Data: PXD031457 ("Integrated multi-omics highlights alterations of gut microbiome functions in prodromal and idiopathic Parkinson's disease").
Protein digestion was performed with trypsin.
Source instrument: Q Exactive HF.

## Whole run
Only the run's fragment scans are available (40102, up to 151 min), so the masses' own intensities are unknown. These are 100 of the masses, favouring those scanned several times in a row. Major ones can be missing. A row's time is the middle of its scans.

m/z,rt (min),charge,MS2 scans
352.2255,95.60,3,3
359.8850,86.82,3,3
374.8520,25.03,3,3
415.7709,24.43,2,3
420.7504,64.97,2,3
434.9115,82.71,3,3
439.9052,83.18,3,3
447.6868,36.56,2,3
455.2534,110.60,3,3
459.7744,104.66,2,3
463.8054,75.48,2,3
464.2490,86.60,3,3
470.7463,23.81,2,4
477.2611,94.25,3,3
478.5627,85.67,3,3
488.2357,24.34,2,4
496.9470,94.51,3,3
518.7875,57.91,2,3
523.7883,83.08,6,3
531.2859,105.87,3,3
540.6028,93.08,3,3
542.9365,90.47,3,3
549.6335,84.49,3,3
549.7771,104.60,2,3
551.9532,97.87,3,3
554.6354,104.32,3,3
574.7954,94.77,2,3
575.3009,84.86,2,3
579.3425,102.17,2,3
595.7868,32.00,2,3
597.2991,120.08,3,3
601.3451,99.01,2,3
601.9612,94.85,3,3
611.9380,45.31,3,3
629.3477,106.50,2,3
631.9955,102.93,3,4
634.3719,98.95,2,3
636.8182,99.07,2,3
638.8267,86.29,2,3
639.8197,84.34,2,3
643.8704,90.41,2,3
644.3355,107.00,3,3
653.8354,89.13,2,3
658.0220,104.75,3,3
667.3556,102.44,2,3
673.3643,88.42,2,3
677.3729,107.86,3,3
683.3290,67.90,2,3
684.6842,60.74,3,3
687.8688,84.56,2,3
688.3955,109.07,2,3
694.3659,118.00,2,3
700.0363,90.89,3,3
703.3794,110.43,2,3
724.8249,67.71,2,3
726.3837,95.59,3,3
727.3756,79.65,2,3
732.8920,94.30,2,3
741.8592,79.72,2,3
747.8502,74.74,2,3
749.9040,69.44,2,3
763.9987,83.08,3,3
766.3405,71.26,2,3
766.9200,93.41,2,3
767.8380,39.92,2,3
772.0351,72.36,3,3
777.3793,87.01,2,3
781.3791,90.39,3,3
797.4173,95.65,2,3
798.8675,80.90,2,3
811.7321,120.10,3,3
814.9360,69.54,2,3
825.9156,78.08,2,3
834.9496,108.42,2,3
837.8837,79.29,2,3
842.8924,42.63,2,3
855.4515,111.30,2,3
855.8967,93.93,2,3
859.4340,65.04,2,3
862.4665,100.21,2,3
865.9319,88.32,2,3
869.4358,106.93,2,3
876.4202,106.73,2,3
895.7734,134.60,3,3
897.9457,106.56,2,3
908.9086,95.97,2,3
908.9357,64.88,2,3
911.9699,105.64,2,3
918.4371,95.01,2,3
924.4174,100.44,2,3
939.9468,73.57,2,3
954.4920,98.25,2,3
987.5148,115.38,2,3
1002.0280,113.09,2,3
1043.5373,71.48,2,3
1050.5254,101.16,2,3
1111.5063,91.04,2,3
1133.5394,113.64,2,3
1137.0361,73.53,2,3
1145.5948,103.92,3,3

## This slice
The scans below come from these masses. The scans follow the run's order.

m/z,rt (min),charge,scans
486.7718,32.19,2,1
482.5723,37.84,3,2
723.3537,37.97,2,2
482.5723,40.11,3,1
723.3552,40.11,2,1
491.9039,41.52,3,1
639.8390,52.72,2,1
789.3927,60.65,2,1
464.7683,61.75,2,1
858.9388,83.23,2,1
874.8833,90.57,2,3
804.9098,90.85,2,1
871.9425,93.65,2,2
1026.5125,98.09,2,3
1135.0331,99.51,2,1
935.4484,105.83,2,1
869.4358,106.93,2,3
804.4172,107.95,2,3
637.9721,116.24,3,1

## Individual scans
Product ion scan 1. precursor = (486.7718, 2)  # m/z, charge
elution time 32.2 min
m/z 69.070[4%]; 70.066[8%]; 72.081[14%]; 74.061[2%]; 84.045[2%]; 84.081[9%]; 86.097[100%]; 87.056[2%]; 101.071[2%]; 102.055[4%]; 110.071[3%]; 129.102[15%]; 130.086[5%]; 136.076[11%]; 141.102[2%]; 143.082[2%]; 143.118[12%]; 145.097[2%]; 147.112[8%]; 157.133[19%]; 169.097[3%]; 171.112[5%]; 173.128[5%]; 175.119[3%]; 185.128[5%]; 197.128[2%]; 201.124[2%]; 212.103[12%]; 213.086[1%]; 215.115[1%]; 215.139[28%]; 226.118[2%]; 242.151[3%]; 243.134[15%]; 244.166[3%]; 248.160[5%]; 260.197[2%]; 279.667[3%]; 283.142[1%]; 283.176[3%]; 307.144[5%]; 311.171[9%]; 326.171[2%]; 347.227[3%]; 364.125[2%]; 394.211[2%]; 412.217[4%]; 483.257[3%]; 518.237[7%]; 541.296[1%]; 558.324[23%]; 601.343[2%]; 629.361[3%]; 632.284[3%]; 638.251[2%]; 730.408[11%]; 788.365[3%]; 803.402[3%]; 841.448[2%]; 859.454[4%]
Annotation: 70.07 (Imm-P) | 74.06 (Imm-T) | 84.05 (Imm-E-H2O) | 84.08 (Imm-K-NH3) | 86.10 (Imm-L/I) | 87.06 (Imm-N) | 102.06 (Imm-E) | 129.10 (y1-H2O) | 130.09 (y1-NH3) | 141.10 (AP-CO internal) | 147.11 (y1) | 169.10 (AP internal) | 173.13 (IS-CO internal) | 201.12 (IS internal) | 212.10 (PN internal) | 215.14 (a2) | 243.13 (b2) | 279.67 (y5^2) | 283.14 (APN internal) | 326.17 (b3-H2O) | 347.23 (y3) | 412.22 (PNIS internal) | 541.30 (y5-NH3) | 558.32 (y5) | 629.36 (y6) | 730.41 (y7) | 841.45 (y8-H2O) | 859.45 (y8)
ID: LETAPNISK
Conf.: high, 95%

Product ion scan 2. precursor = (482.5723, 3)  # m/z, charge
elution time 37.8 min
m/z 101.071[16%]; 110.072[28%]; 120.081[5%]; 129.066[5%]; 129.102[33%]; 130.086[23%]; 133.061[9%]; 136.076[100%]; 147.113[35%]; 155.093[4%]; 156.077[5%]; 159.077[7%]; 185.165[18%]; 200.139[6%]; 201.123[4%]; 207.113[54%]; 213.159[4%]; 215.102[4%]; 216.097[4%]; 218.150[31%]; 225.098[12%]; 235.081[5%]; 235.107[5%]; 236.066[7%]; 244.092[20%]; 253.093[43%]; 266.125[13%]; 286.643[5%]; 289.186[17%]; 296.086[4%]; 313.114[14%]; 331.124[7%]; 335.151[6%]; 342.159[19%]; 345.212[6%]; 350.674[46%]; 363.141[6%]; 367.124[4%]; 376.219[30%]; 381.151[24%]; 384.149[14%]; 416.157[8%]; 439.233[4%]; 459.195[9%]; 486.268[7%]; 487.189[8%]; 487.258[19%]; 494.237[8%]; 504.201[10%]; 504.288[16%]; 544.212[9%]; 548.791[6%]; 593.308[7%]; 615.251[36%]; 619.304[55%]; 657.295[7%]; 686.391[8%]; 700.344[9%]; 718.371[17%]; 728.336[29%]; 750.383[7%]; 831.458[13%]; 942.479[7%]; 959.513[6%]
Annotation: 101.07 (Imm-Q) | 110.07 (Imm-H) | 129.10 (y1-H2O) | 130.09 (y1-NH3) | 136.08 (Imm-Y) | 147.11 (y1) | 159.08 (SA internal) | 185.17 (LV-CO internal) | 200.14 (y2-H2O) | 201.12 (y2-NH3) | 207.11 (a2) | 213.16 (LV internal) | 215.10 (VD internal) | 216.10 (QS internal) | 218.15 (y2) | 225.10 (DH-CO internal) | 235.11 (b2) | 244.09 (DQ internal) | 253.09 (DH internal) | 266.13 (HQ internal) | 289.19 (y3) | 313.11 (DQS-H2O internal) | 331.12 (DQS internal) | 376.22 (y4) | 381.15 (DHQ internal) | 416.16 (YDH internal) | 459.20 (a4) | 486.27 (y5-H2O) | 487.19 (b4) | 494.24 (DHQL internal) | 544.21 (YDHQ internal) | 548.79 (y10^2) | 615.25 (b5) | 619.30 (y6) | 700.34 (a6) | 718.37 (y7) | 728.34 (b6) | 831.46 (y8) | 942.48 (y9-NH3) | 959.51 (y9)
ID: AYDHQLVDQSAAK
Conf.: very high, 99%

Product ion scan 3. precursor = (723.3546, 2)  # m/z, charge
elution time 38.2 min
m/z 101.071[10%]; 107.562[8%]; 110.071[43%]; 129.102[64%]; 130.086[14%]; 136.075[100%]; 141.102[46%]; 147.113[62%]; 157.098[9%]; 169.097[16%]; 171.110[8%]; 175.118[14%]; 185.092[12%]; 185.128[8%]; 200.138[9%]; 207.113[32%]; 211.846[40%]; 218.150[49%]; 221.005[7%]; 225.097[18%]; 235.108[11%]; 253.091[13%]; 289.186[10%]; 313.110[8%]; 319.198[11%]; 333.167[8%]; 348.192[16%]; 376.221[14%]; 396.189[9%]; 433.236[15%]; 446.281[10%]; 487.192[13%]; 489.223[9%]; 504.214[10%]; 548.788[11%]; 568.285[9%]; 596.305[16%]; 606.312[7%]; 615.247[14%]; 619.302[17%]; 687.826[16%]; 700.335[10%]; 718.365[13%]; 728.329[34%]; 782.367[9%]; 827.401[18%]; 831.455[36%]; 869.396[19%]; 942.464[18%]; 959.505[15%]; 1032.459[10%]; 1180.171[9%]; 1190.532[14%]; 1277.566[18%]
The same neutral mass as scan 2, in a different charge state and at about the same time. The peaks in common include scan 2's y2, y3, y4, y6, y7, y8, y9 and y10^2.
Annotation: 101.07 (Imm-Q) | 110.07 (Imm-H) | 129.10 (y1-H2O) | 130.09 (y1-NH3) | 136.08 (Imm-Y) | 147.11 (y1) | 200.14 (y2-H2O) | 207.11 (a2) | 218.15 (y2) | 225.10 (DH-CO internal) | 235.11 (b2) | 253.09 (DH internal) | 289.19 (y3) | 376.22 (y4) | 487.19 (b4) | 548.79 (y10^2) | 606.31 (y11^2) | 615.25 (b5) | 619.30 (y6) | 687.83 (y12^2) | 700.34 (a6) | 718.37 (y7) | 728.33 (b6) | 827.40 (b7) | 831.46 (y8) | 959.51 (y9)
ID: AYDHQLVDQSAAK
Conf.: very high, 99%

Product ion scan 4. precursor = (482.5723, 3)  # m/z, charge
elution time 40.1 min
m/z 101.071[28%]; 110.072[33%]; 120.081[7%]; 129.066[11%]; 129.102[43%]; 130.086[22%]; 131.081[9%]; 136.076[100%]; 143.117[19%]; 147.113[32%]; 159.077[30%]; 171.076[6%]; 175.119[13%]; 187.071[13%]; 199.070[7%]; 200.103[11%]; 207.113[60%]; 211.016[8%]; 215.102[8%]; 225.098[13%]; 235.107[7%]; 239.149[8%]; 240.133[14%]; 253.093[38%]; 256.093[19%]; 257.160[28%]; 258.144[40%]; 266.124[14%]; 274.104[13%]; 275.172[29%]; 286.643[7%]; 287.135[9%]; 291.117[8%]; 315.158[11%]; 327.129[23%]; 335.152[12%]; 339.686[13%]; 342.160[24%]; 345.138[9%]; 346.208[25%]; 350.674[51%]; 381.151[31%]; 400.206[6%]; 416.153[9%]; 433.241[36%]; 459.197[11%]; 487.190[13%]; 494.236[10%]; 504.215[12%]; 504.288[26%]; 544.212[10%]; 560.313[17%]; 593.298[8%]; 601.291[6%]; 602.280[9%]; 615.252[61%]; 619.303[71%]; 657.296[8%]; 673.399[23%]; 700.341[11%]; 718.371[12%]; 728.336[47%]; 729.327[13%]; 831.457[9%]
Same precursor as scan 2, but 2 min later. The peaks in common include scan 2's b2, b4, b5, b6, y1, y6, y7 and y8.
Annotation: 101.07 (Imm-Q) | 110.07 (Imm-H) | 129.10 (y1-H2O) | 130.09 (y1-NH3) | 136.08 (Imm-Y) | 147.11 (y1) | 207.11 (a2) | 235.11 (b2) | 287.14 (QSA internal) | 381.15 (DHQ internal) | 416.15 (YDH internal) | 459.20 (a4) | 487.19 (b4) | 494.24 (DHQL internal) | 544.21 (YDHQ internal) | 601.29 (y6-H2O) | 602.28 (y6-NH3) | 615.25 (b5) | 619.30 (y6) | 700.34 (a6) | 718.37 (y7) | 728.34 (b6) | 831.46 (y8)
ID: AYDHQLVDQSAAK
Conf.: very high, 99%

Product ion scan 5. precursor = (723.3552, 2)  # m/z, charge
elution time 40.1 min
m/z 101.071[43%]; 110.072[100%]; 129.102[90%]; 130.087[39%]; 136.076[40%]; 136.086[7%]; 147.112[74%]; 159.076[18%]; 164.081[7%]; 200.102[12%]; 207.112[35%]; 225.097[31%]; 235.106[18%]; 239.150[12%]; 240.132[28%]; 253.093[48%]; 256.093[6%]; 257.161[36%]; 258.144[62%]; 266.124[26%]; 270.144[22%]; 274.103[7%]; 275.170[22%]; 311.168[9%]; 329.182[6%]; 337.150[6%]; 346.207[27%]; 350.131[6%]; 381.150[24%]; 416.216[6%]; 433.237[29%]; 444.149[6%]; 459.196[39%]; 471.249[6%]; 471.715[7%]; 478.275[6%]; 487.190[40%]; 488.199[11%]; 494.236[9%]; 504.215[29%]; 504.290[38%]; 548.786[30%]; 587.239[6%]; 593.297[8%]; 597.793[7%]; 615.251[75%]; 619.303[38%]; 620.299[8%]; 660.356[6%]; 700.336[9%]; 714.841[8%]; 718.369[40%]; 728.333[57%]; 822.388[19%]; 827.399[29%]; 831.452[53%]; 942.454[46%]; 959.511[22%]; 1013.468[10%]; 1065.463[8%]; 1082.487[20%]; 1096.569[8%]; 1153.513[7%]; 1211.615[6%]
The same neutral mass as scan 2, in a different charge state, but 2 min later. Shared peaks include that scan's b5, b6, y1, y6, y7, y8, y9 and y10^2.
Annotation: 101.07 (Imm-Q) | 110.07 (Imm-H) | 129.10 (y1-H2O) | 130.09 (y1-NH3) | 136.08 (Imm-Y) | 147.11 (y1) | 159.08 (SA internal) | 207.11 (a2) | 225.10 (DH-CO internal) | 235.11 (b2) | 253.09 (DH internal) | 266.12 (HQ internal) | 350.13 (b3) | 381.15 (DHQ internal) | 459.20 (a4) | 471.25 (y9-H2O^2) | 471.72 (b8^2) | 478.28 (HQLV internal) | 487.19 (b4) | 494.24 (DHQL internal) | 548.79 (y10^2) | 597.79 (y11-NH3^2) | 615.25 (b5) | 619.30 (y6) | 700.34 (a6) | 714.84 (prec-NH3^2) | 718.37 (y7) | 728.33 (b6) | 827.40 (b7) | 831.45 (y8) | 959.51 (y9) | 1096.57 (y10)
ID: AYDHQLVDQSAAK
Conf.: very high, 99%

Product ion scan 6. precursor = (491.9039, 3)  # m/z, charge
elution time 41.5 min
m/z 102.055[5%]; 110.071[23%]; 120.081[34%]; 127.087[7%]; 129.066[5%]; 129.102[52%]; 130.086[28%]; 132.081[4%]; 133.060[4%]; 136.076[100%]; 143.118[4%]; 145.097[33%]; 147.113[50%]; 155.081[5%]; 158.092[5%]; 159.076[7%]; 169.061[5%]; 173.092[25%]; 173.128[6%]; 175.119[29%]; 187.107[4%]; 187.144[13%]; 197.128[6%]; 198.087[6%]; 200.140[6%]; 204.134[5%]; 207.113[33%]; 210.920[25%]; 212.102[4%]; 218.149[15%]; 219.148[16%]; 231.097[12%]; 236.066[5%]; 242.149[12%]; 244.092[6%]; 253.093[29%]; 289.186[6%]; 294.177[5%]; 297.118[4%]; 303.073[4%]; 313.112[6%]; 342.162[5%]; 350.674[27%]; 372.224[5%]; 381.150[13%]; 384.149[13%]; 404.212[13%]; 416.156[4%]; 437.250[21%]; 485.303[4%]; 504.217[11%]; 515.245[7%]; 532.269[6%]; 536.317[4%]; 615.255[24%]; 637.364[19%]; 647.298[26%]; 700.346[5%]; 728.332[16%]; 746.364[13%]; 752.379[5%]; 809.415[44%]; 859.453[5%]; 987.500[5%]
Relative to scan 5, the neutral mass is about 27.99 Da heavier. Recurring here: scan 5's b5, b6 and y1. Moved by the same mass: scan 5's y6 to 647.30, y7 to 746.36, y8 to 859.45, y9 to 987.50.
Annotation: 110.07 (Imm-H) | 129.10 (y1-H2O) | 130.09 (y1-NH3) | 136.08 (Imm-Y) | 145.10 (y3^2) | 147.11 (y1) | 200.14 (y2-H2O) | 207.11 (a2) | 218.15 (y2) | 242.15 (QL internal) | 244.09 (DQ internal) | 253.09 (DH internal) | 289.19 (y3) | 381.15 (DHQ internal) | 404.21 (y4) | 416.16 (YDH internal) | 515.25 (y5-NH3) | 532.27 (y5) | 615.26 (b5) | 647.30 (y6) | 728.33 (b6) | 746.36 (y7) | 859.45 (y8) | 987.50 (y9)
ID: AYDHQLVDQS[Formyl]AAK
Conf.: high, 90%

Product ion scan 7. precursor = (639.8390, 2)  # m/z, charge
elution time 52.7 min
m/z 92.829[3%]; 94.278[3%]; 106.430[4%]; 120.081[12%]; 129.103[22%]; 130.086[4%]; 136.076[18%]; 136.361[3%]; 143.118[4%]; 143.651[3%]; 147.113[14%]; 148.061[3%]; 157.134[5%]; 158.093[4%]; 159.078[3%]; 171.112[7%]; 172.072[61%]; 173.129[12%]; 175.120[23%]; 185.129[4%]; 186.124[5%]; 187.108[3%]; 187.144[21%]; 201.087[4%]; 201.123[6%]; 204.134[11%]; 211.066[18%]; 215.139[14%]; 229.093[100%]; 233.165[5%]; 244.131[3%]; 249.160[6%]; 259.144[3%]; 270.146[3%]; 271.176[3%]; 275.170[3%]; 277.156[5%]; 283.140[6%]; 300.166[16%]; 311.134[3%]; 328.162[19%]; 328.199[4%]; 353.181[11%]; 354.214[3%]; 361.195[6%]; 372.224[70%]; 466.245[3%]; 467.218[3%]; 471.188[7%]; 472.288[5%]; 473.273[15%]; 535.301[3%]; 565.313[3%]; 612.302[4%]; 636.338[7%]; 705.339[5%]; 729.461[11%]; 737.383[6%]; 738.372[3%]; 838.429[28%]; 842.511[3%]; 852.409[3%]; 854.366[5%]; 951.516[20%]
Annotation: 129.10 (y1-H2O) | 130.09 (y1-NH3) | 136.08 (Imm-Y) | 147.11 (y1) | 172.07 (b2) | 186.12 (y2-H2O) | 187.11 (y2-NH3) | 187.14 (IT-CO internal) | 204.13 (y2) | 215.14 (IT internal) | 229.09 (b3) | 270.15 (TPA internal) | 275.17 (y3) | 300.17 (a4) | 311.13 (b4-NH3) | 328.16 (b4) | 354.21 (y4-H2O) | 372.22 (y4) | 473.27 (y5) | 636.34 (y6) | 737.38 (y7) | 838.43 (y8) | 951.52 (y9)
ID: NGGVITTYTPAGK
Conf.: very high, 99%

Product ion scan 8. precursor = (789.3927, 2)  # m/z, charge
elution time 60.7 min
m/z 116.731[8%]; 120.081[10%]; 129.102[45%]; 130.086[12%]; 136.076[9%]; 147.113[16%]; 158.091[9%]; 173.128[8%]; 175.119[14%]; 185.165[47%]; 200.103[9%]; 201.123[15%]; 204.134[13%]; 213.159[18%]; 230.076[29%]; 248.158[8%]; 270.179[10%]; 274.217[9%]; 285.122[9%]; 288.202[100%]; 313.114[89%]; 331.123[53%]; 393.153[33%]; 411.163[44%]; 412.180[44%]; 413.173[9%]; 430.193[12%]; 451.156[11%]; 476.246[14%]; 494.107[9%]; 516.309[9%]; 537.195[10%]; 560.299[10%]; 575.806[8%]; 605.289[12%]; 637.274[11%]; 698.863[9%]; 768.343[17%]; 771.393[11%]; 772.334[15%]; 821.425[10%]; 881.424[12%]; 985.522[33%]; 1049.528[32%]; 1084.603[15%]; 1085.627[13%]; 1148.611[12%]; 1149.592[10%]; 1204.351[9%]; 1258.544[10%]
Annotation: none made
ID: no peptide assigned

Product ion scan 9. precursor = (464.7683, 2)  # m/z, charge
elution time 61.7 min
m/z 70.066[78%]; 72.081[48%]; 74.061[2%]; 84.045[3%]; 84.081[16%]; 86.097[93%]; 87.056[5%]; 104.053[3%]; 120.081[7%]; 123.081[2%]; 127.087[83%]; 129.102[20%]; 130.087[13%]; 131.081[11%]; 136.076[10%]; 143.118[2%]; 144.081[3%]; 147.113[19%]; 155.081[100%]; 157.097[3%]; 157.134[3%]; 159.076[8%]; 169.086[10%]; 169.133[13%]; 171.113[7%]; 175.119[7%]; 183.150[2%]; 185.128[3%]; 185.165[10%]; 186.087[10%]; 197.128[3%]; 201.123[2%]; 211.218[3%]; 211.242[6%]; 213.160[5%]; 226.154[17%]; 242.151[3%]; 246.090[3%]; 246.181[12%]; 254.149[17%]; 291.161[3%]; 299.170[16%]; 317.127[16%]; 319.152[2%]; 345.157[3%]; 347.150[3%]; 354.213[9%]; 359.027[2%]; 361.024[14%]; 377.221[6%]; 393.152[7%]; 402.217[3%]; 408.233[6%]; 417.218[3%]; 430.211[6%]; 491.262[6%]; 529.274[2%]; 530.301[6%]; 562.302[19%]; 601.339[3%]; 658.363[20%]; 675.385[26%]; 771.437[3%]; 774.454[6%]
Annotation: 70.07 (Imm-P) | 72.08 (Imm-V) | 84.08 (Imm-K-NH3) | 86.10 (Imm-L/I) | 87.06 (Imm-N) | 104.05 (Imm-M) | 127.09 (a2) | 129.10 (y1-H2O) | 130.09 (y1-NH3) | 147.11 (y1) | 155.08 (b2) | 157.13 (LA-CO internal) | 169.13 (PV-CO internal) | 185.13 (LA internal) | 185.17 (VL-CO internal) | 186.09 (AN internal) | 197.13 (PV internal) | 213.16 (VL internal) | 226.15 (a3) | 246.09 (NM internal) | 246.18 (y2) | 254.15 (b3) | 299.17 (LAN internal) | 317.13 (ANM internal) | 345.16 (NMV internal) | 377.22 (y3) | 430.21 (LANM internal) | 491.26 (y4) | 562.30 (y5) | 658.36 (y6-NH3) | 675.39 (y6) | 774.45 (y7)
ID: GPVLANMVK
Conf.: very high, 99%

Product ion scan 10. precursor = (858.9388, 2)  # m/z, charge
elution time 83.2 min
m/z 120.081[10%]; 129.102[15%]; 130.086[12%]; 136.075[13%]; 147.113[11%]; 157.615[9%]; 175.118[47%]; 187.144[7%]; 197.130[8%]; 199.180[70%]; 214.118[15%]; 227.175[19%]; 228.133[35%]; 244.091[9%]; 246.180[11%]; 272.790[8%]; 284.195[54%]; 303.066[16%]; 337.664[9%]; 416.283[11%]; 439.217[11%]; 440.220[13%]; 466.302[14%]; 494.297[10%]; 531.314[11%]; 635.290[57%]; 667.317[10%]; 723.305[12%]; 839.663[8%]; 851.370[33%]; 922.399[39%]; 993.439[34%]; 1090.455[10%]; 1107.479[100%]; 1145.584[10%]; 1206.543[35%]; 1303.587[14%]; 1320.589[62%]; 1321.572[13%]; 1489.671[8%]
Annotation: 175.12 (y1) | 199.18 (II-CO internal) | 214.12 (NV internal) | 227.18 (II internal) | 228.13 (IN internal) | 284.20 (b3) | 494.30 (b5-NH3) | 635.29 (y5) | 851.37 (y7) | 922.40 (y8) | 993.44 (y9) | 1090.46 (y10-NH3) | 1107.48 (y10) | 1206.54 (y11) | 1320.59 (y12)
ID: IGIINVNAATDSC[Carbamidomethyl]VNR
Conf.: very high, 99%

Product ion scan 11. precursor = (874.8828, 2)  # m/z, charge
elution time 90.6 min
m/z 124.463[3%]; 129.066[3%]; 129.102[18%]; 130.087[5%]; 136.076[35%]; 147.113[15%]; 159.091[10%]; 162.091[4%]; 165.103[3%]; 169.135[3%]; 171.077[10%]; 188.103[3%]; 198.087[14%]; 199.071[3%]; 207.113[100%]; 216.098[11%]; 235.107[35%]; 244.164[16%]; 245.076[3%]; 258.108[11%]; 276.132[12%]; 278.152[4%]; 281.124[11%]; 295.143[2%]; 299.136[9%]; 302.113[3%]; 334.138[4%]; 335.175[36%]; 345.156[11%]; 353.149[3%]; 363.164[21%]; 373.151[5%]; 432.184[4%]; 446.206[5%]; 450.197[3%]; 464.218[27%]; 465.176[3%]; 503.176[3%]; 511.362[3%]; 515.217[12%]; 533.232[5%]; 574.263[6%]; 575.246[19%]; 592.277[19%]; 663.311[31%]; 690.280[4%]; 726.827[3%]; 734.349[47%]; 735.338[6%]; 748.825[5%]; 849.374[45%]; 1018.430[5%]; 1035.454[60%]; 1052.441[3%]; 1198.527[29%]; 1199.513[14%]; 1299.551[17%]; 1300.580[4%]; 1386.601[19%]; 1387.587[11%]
Annotation: 129.10 (y1-H2O) | 130.09 (y1-NH3) | 136.08 (Imm-Y) | 147.11 (y1) | 159.09 (Imm-W) | 188.10 (QS-CO internal) | 198.09 (QS-H2O internal) | 207.11 (a2) | 216.10 (QS internal) | 235.11 (b2) | 258.11 (QE internal) | 276.13 (FQ internal) | 278.15 (y2) | 302.11 (WD internal) | 335.18 (y3) | 345.16 (b3-H2O) | 363.16 (b3) | 373.15 (WDA internal) | 432.18 (b4-H2O) | 446.21 (y4-H2O) | 450.20 (b4) | 464.22 (y4) | 465.18 (YWD internal) | 533.23 (b5-H2O) | 574.26 (y5-H2O) | 575.25 (y5-NH3) | 592.28 (y5) | 663.31 (y6) | 734.35 (y7) | 748.83 (y13-H2O^2) | 849.37 (y8) | 1018.43 (y9-NH3) | 1035.45 (y9) | 1198.53 (y10) | 1299.55 (y11) | 1386.60 (y12)
ID: SFQSTYWDAAQEGMK
Conf.: very high, 99%

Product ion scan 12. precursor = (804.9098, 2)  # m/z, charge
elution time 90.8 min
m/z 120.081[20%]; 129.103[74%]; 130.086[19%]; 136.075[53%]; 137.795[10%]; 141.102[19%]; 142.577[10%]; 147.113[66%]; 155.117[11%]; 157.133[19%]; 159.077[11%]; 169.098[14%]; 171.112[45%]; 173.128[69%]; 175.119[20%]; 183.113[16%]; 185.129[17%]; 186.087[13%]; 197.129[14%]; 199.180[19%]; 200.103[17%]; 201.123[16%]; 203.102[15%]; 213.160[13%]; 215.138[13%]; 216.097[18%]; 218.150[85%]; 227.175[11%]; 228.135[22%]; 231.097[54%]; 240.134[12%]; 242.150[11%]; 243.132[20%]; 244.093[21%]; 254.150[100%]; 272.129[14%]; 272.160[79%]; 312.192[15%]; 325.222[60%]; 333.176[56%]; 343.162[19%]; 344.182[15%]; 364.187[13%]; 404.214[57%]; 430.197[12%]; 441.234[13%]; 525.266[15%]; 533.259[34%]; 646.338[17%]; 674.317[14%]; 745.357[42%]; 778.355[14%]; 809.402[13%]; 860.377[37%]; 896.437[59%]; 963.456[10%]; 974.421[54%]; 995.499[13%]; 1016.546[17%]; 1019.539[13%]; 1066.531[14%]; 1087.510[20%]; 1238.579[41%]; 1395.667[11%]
Annotation: 129.10 (y1-H2O) | 130.09 (y1-NH3) | 136.08 (Imm-Y) | 147.11 (y1) | 159.08 (GT internal) | 171.11 (b2) | 201.12 (y2-NH3) | 215.14 (IE-CO internal) | 218.15 (y2) | 243.13 (IE internal) | 244.09 (GDA internal) | 254.15 (b3-H2O) | 272.16 (b3) | 333.18 (y3) | 343.16 (VGDA internal) | 364.19 (SYI internal) | 404.21 (y4) | 525.27 (b6-H2O) | 533.26 (y5) | 646.34 (y6) | 809.40 (y7) | 896.44 (y8) | 995.50 (y9) | 1066.53 (y10) | 1238.58 (y12)
ID: IGTVGDAVSYIEAN[Deamidated]AK
Conf.: very high, 99%

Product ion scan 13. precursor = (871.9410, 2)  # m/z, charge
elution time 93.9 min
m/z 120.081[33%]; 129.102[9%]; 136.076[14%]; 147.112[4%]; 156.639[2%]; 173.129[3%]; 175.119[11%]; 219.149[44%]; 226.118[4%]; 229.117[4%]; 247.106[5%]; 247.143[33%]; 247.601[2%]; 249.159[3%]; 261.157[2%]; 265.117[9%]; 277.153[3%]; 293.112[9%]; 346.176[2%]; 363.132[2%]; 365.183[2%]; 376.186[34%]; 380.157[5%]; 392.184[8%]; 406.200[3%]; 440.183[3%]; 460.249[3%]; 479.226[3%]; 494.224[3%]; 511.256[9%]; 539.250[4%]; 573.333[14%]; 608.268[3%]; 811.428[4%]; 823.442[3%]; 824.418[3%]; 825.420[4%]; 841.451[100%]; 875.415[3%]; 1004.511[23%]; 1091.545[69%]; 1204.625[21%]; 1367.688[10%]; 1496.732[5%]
Annotation: 120.08 (Imm-F) | 136.08 (Imm-Y) | 175.12 (y1) | 219.15 (a2) | 229.12 (VE internal) | 247.14 (b2) | 249.16 (YI-CO internal) | 265.12 (EY-CO internal) | 277.15 (YI internal) | 293.11 (EY internal) | 376.19 (b3) | 511.26 (a4) | 539.25 (b4) | 573.33 (y5) | 823.44 (y8-H2O) | 824.42 (y8-NH3) | 841.45 (y8) | 1004.51 (y9) | 1091.55 (y10) | 1204.63 (y11) | 1367.69 (y12) | 1496.73 (y13)
ID: FVEYISYPGNPSLTR
Conf.: very high, 99%

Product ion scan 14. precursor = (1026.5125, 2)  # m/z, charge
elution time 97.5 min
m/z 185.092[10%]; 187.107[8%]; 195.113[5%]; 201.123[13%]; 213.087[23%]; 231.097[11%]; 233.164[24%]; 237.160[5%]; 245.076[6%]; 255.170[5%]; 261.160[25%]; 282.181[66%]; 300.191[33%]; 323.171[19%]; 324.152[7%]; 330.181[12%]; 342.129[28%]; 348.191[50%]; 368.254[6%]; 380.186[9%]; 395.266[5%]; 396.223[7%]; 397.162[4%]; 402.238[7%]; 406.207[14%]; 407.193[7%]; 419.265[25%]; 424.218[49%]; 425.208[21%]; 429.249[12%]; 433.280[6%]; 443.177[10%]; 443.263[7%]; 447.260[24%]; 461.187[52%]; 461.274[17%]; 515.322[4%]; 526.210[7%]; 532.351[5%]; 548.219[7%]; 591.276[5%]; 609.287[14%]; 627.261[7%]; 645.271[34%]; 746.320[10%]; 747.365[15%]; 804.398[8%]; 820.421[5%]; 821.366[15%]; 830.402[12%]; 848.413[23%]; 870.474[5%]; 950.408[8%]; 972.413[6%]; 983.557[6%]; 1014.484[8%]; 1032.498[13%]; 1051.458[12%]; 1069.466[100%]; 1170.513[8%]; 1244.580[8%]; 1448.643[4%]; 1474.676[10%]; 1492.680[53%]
Annotation: 185.09 (PS internal) | 187.11 (b2) | 195.11 (PP internal) | 201.12 (SL internal) | 213.09 (PD internal) | 231.10 (y2-H2O) | 233.16 (LF-CO internal) | 245.08 (DE internal) | 261.16 (LF internal) | 282.18 (b3-H2O) | 300.19 (b3) | 323.17 (PPQ internal) | 324.15 (PPE internal) | 330.18 (SLF-H2O internal) | 342.13 (PDE internal) | 348.19 (SLF internal) | 419.27 (a4) | 424.22 (PPQT internal) | 429.25 (b4-H2O) | 443.18 (y4-H2O) | 447.26 (b4) | 461.19 (y4) | 461.27 (SLFI internal) | 526.21 (PSPDE internal) | 548.22 (y5) | 609.29 (PPETPS internal) | 627.26 (y6-H2O) | 645.27 (y6) | 746.32 (y7) | 972.41 (y9) | 983.56 (b9) | 1051.46 (y10-H2O) | 1069.47 (y10) | 1170.51 (y11) | 1474.68 (y14-H2O) | 1492.68 (y14)
ID: VSLFIPPQTPPETPSPDET
Conf.: very high, 99%

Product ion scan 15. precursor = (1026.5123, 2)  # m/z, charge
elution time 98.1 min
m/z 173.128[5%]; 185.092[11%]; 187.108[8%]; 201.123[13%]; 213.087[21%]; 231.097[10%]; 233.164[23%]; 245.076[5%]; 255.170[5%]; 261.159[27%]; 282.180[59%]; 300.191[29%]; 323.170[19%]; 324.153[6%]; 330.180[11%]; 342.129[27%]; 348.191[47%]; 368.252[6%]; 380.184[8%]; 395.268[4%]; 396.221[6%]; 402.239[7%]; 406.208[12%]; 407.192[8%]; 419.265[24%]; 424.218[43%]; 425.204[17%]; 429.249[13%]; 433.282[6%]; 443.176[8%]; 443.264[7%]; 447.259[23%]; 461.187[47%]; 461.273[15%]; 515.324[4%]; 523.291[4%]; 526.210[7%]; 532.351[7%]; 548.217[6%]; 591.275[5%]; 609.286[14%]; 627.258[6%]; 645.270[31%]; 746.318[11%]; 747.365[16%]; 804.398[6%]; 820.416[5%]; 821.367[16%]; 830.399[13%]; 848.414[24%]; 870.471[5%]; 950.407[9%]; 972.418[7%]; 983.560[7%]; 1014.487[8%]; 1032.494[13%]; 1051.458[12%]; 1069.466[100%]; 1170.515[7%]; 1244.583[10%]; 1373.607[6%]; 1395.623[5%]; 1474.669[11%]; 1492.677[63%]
The same precursor as scan 14. Recurring here: that scan's y4, y5, y6, y7, y9, y10, y11 and y14.
Annotation: 173.13 (SL-CO internal) | 185.09 (PS internal) | 187.11 (b2) | 201.12 (SL internal) | 213.09 (PD internal) | 231.10 (y2-H2O) | 233.16 (LF-CO internal) | 245.08 (DE internal) | 261.16 (LF internal) | 282.18 (b3-H2O) | 300.19 (b3) | 323.17 (PPQ internal) | 324.15 (PPE internal) | 330.18 (SLF-H2O internal) | 342.13 (PDE internal) | 348.19 (SLF internal) | 419.27 (a4) | 424.22 (PPQT internal) | 425.20 (TPPE internal) | 429.25 (b4-H2O) | 443.18 (y4-H2O) | 447.26 (b4) | 461.19 (y4) | 461.27 (SLFI internal) | 526.21 (PSPDE internal) | 548.22 (y5) | 609.29 (PPETPS internal) | 627.26 (y6-H2O) | 645.27 (y6) | 746.32 (y7) | 972.42 (y9) | 983.56 (b9) | 1051.46 (y10-H2O) | 1069.47 (y10) | 1170.52 (y11) | 1395.62 (y13) | 1474.67 (y14-H2O) | 1492.68 (y14)
ID: VSLFIPPQTPPETPSPDET
Conf.: very high, 99%

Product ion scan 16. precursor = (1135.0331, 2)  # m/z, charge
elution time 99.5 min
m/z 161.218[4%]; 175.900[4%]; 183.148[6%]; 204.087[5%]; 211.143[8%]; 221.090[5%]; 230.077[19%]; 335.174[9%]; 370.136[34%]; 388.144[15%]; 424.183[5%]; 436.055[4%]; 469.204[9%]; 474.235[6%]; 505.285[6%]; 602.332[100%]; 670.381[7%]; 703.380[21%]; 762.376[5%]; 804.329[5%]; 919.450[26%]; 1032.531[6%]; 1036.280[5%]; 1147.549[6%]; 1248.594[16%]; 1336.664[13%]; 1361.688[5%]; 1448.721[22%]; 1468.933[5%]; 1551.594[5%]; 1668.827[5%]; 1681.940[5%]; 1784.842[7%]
Annotation: 221.09 (GY internal) | 230.08 (b2) | 335.17 (y3) | 370.14 (b4-H2O) | 388.14 (b4) | 469.20 (b5-H2O) | 505.29 (y5) | 602.33 (y6) | 703.38 (y7) | 804.33 (b8-NH3) | 919.45 (y9) | 1032.53 (y10) | 1147.55 (y11) | 1248.59 (y12) | 1361.69 (y13) | 1448.72 (y14) | 1668.83 (y16)
ID: NDGTVNGYSITS[Formyl]ISETPGLGMK
Conf.: moderate, 80%
Alternatives: NDGTVNGYSIT[Formyl]SISETPGLGMK (very low, 10%)
Same sequence; the site is what is uncertain.

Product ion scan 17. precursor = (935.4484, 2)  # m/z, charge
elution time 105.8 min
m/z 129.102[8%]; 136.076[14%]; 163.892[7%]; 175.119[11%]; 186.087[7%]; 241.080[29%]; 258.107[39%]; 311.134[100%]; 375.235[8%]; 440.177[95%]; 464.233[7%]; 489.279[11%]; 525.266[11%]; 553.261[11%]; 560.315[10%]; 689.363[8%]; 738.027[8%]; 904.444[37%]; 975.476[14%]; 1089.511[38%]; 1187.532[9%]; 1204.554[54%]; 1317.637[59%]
Annotation: 175.12 (y1) | 186.09 (AN internal) | 258.11 (QE internal) | 311.13 (b3) | 440.18 (b4) | 525.27 (a5) | 553.26 (b5) | 1187.53 (y11-NH3) | 1204.55 (y11) | 1317.64 (y12)
ID: [Gln->pyro-Glu]-QAQEILDSATNEANNLR
Conf.: high, 90%

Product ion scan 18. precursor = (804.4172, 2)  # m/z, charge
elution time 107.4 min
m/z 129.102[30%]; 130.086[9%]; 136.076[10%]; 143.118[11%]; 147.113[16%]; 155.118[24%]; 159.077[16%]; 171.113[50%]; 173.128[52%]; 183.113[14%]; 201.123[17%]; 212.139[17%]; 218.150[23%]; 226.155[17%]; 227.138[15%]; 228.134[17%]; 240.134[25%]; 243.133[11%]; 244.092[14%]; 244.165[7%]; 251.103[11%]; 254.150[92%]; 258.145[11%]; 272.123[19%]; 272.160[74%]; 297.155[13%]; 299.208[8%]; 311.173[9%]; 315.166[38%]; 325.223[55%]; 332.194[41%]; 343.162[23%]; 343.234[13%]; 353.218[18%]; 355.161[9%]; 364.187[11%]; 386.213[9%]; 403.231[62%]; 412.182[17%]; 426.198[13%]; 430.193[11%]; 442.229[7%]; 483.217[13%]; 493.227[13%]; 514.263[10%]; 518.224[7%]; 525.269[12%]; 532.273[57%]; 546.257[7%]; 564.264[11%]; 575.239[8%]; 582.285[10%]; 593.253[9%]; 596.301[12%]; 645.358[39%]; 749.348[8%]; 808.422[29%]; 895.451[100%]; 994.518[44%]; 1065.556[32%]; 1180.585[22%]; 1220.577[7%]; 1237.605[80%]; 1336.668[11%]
Compared with scan 12, this peptide measures about 0.99 Da lighter. The peaks in common include that scan's b2, b3, y1 and y2. Shifted by that mass: scan 12's y3 to 332.19, y4 to 403.23, y5 to 532.27, y6 to 645.36, y7 to 808.42.
Annotation: 129.10 (y1-H2O) | 130.09 (y1-NH3) | 136.08 (Imm-Y) | 143.12 (a2) | 147.11 (y1) | 159.08 (GT internal) | 171.11 (b2) | 201.12 (y2-NH3) | 218.15 (y2) | 240.13 (GTV-H2O internal) | 243.13 (IE internal) | 244.09 (GDA internal) | 244.17 (a3) | 251.10 (SY internal) | 254.15 (b3-H2O) | 258.15 (GTV internal) | 272.12 (VGD internal) | 272.16 (b3) | 315.17 (y3-NH3) | 332.19 (y3) | 343.16 (VGDA internal) | 353.22 (b4-H2O) | 364.19 (SYI internal) | 403.23 (y4) | 493.23 (SYIE internal) | 514.26 (y5-H2O) | 525.27 (b6-H2O) | 532.27 (y5) | 582.29 (y11-NH3^2) | 596.30 (b7-H2O) | 645.36 (y6) | 808.42 (y7) | 895.45 (y8) | 994.52 (y9) | 1065.56 (y10) | 1180.59 (y11) | 1220.58 (y12-NH3) | 1237.61 (y12) | 1336.67 (y13)
ID: IGTVGDAVSYIEANAK
Conf.: very high, 99%

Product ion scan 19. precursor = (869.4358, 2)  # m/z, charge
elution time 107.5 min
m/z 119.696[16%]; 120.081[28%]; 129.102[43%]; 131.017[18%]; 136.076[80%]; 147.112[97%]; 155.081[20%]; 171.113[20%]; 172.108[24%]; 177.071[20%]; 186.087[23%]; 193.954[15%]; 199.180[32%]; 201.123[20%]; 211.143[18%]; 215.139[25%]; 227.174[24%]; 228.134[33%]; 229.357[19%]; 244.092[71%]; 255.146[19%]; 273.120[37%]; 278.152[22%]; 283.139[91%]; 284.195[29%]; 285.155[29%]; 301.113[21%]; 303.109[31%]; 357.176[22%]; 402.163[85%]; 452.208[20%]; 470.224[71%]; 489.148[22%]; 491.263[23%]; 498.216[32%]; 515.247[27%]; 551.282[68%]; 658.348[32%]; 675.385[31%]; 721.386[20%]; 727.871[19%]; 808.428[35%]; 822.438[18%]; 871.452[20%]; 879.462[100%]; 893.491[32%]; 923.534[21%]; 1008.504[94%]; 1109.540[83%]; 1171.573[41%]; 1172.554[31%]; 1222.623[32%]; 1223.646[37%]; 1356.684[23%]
Annotation: 129.10 (y1-H2O) | 147.11 (y1) | 273.12 (b3) | 278.15 (y2) | 301.11 (GNE internal) | 357.18 (NEL internal) | 402.16 (b4) | 498.22 (b5-NH3) | 515.25 (b5) | 551.28 (y5) | 721.39 (y7) | 808.43 (y8) | 879.46 (y9) | 1008.50 (y10) | 1109.54 (y11) | 1222.62 (y12)
ID: TGNELITEASGLSSVMK isolated at M+1
Conf.: high, 90%

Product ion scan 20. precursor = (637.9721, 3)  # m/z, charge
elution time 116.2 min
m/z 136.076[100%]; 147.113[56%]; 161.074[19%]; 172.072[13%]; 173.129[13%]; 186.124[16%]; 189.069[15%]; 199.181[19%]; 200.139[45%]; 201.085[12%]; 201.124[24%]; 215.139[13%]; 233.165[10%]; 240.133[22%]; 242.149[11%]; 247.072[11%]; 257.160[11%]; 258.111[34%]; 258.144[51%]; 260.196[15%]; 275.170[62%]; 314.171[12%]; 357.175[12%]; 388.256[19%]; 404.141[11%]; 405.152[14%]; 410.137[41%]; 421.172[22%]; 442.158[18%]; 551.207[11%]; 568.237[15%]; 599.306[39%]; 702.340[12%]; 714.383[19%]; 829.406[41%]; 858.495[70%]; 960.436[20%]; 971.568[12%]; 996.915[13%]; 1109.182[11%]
Annotation: 136.08 (Imm-Y) | 147.11 (y1) | 172.07 (GN internal) | 242.15 (IQ internal) | 257.16 (y2-H2O) | 258.11 (b2) | 258.14 (y2-NH3) | 275.17 (y2) | 388.26 (y3) | 404.14 (b3-NH3) | 410.14 (MDY internal) | 421.17 (b3) | 442.16 (DYY internal) | 551.21 (b4-NH3) | 568.24 (b4) | 714.38 (y5) | 829.41 (y6) | 960.44 (y7)
ID: QEYFVGNIMDYYIQK isolated at M+1
Conf.: very high, 99%

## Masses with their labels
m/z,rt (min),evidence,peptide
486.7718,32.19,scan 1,LETAPNISK
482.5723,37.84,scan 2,AYDHQLVDQSAAK
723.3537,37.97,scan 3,AYDHQLVDQSAAK
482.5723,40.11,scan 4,AYDHQLVDQSAAK
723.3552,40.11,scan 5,AYDHQLVDQSAAK
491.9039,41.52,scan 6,AYDHQLVDQS[Formyl]AAK
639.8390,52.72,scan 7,NGGVITTYTPAGK
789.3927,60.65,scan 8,unknown
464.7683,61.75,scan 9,GPVLANMVK
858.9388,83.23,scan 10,IGIINVNAATDSC[Carbamidomethyl]VNR
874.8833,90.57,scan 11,SFQSTYWDAAQEGMK
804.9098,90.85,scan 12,IGTVGDAVSYIEAN[Deamidated]AK
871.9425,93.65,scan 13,FVEYISYPGNPSLTR
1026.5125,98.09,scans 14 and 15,VSLFIPPQTPPETPSPDET
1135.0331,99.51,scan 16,NDGTVNGYSITS[Formyl]ISETPGLGMK (site uncertain)
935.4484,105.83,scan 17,[Gln->pyro-Glu]-QAQEILDSATNEANNLR
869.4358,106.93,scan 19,TGNELITEASGLSSVMK isolated at M+1
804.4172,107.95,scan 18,IGTVGDAVSYIEANAK
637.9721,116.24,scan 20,QEYFVGNIMDYYIQK isolated at M+1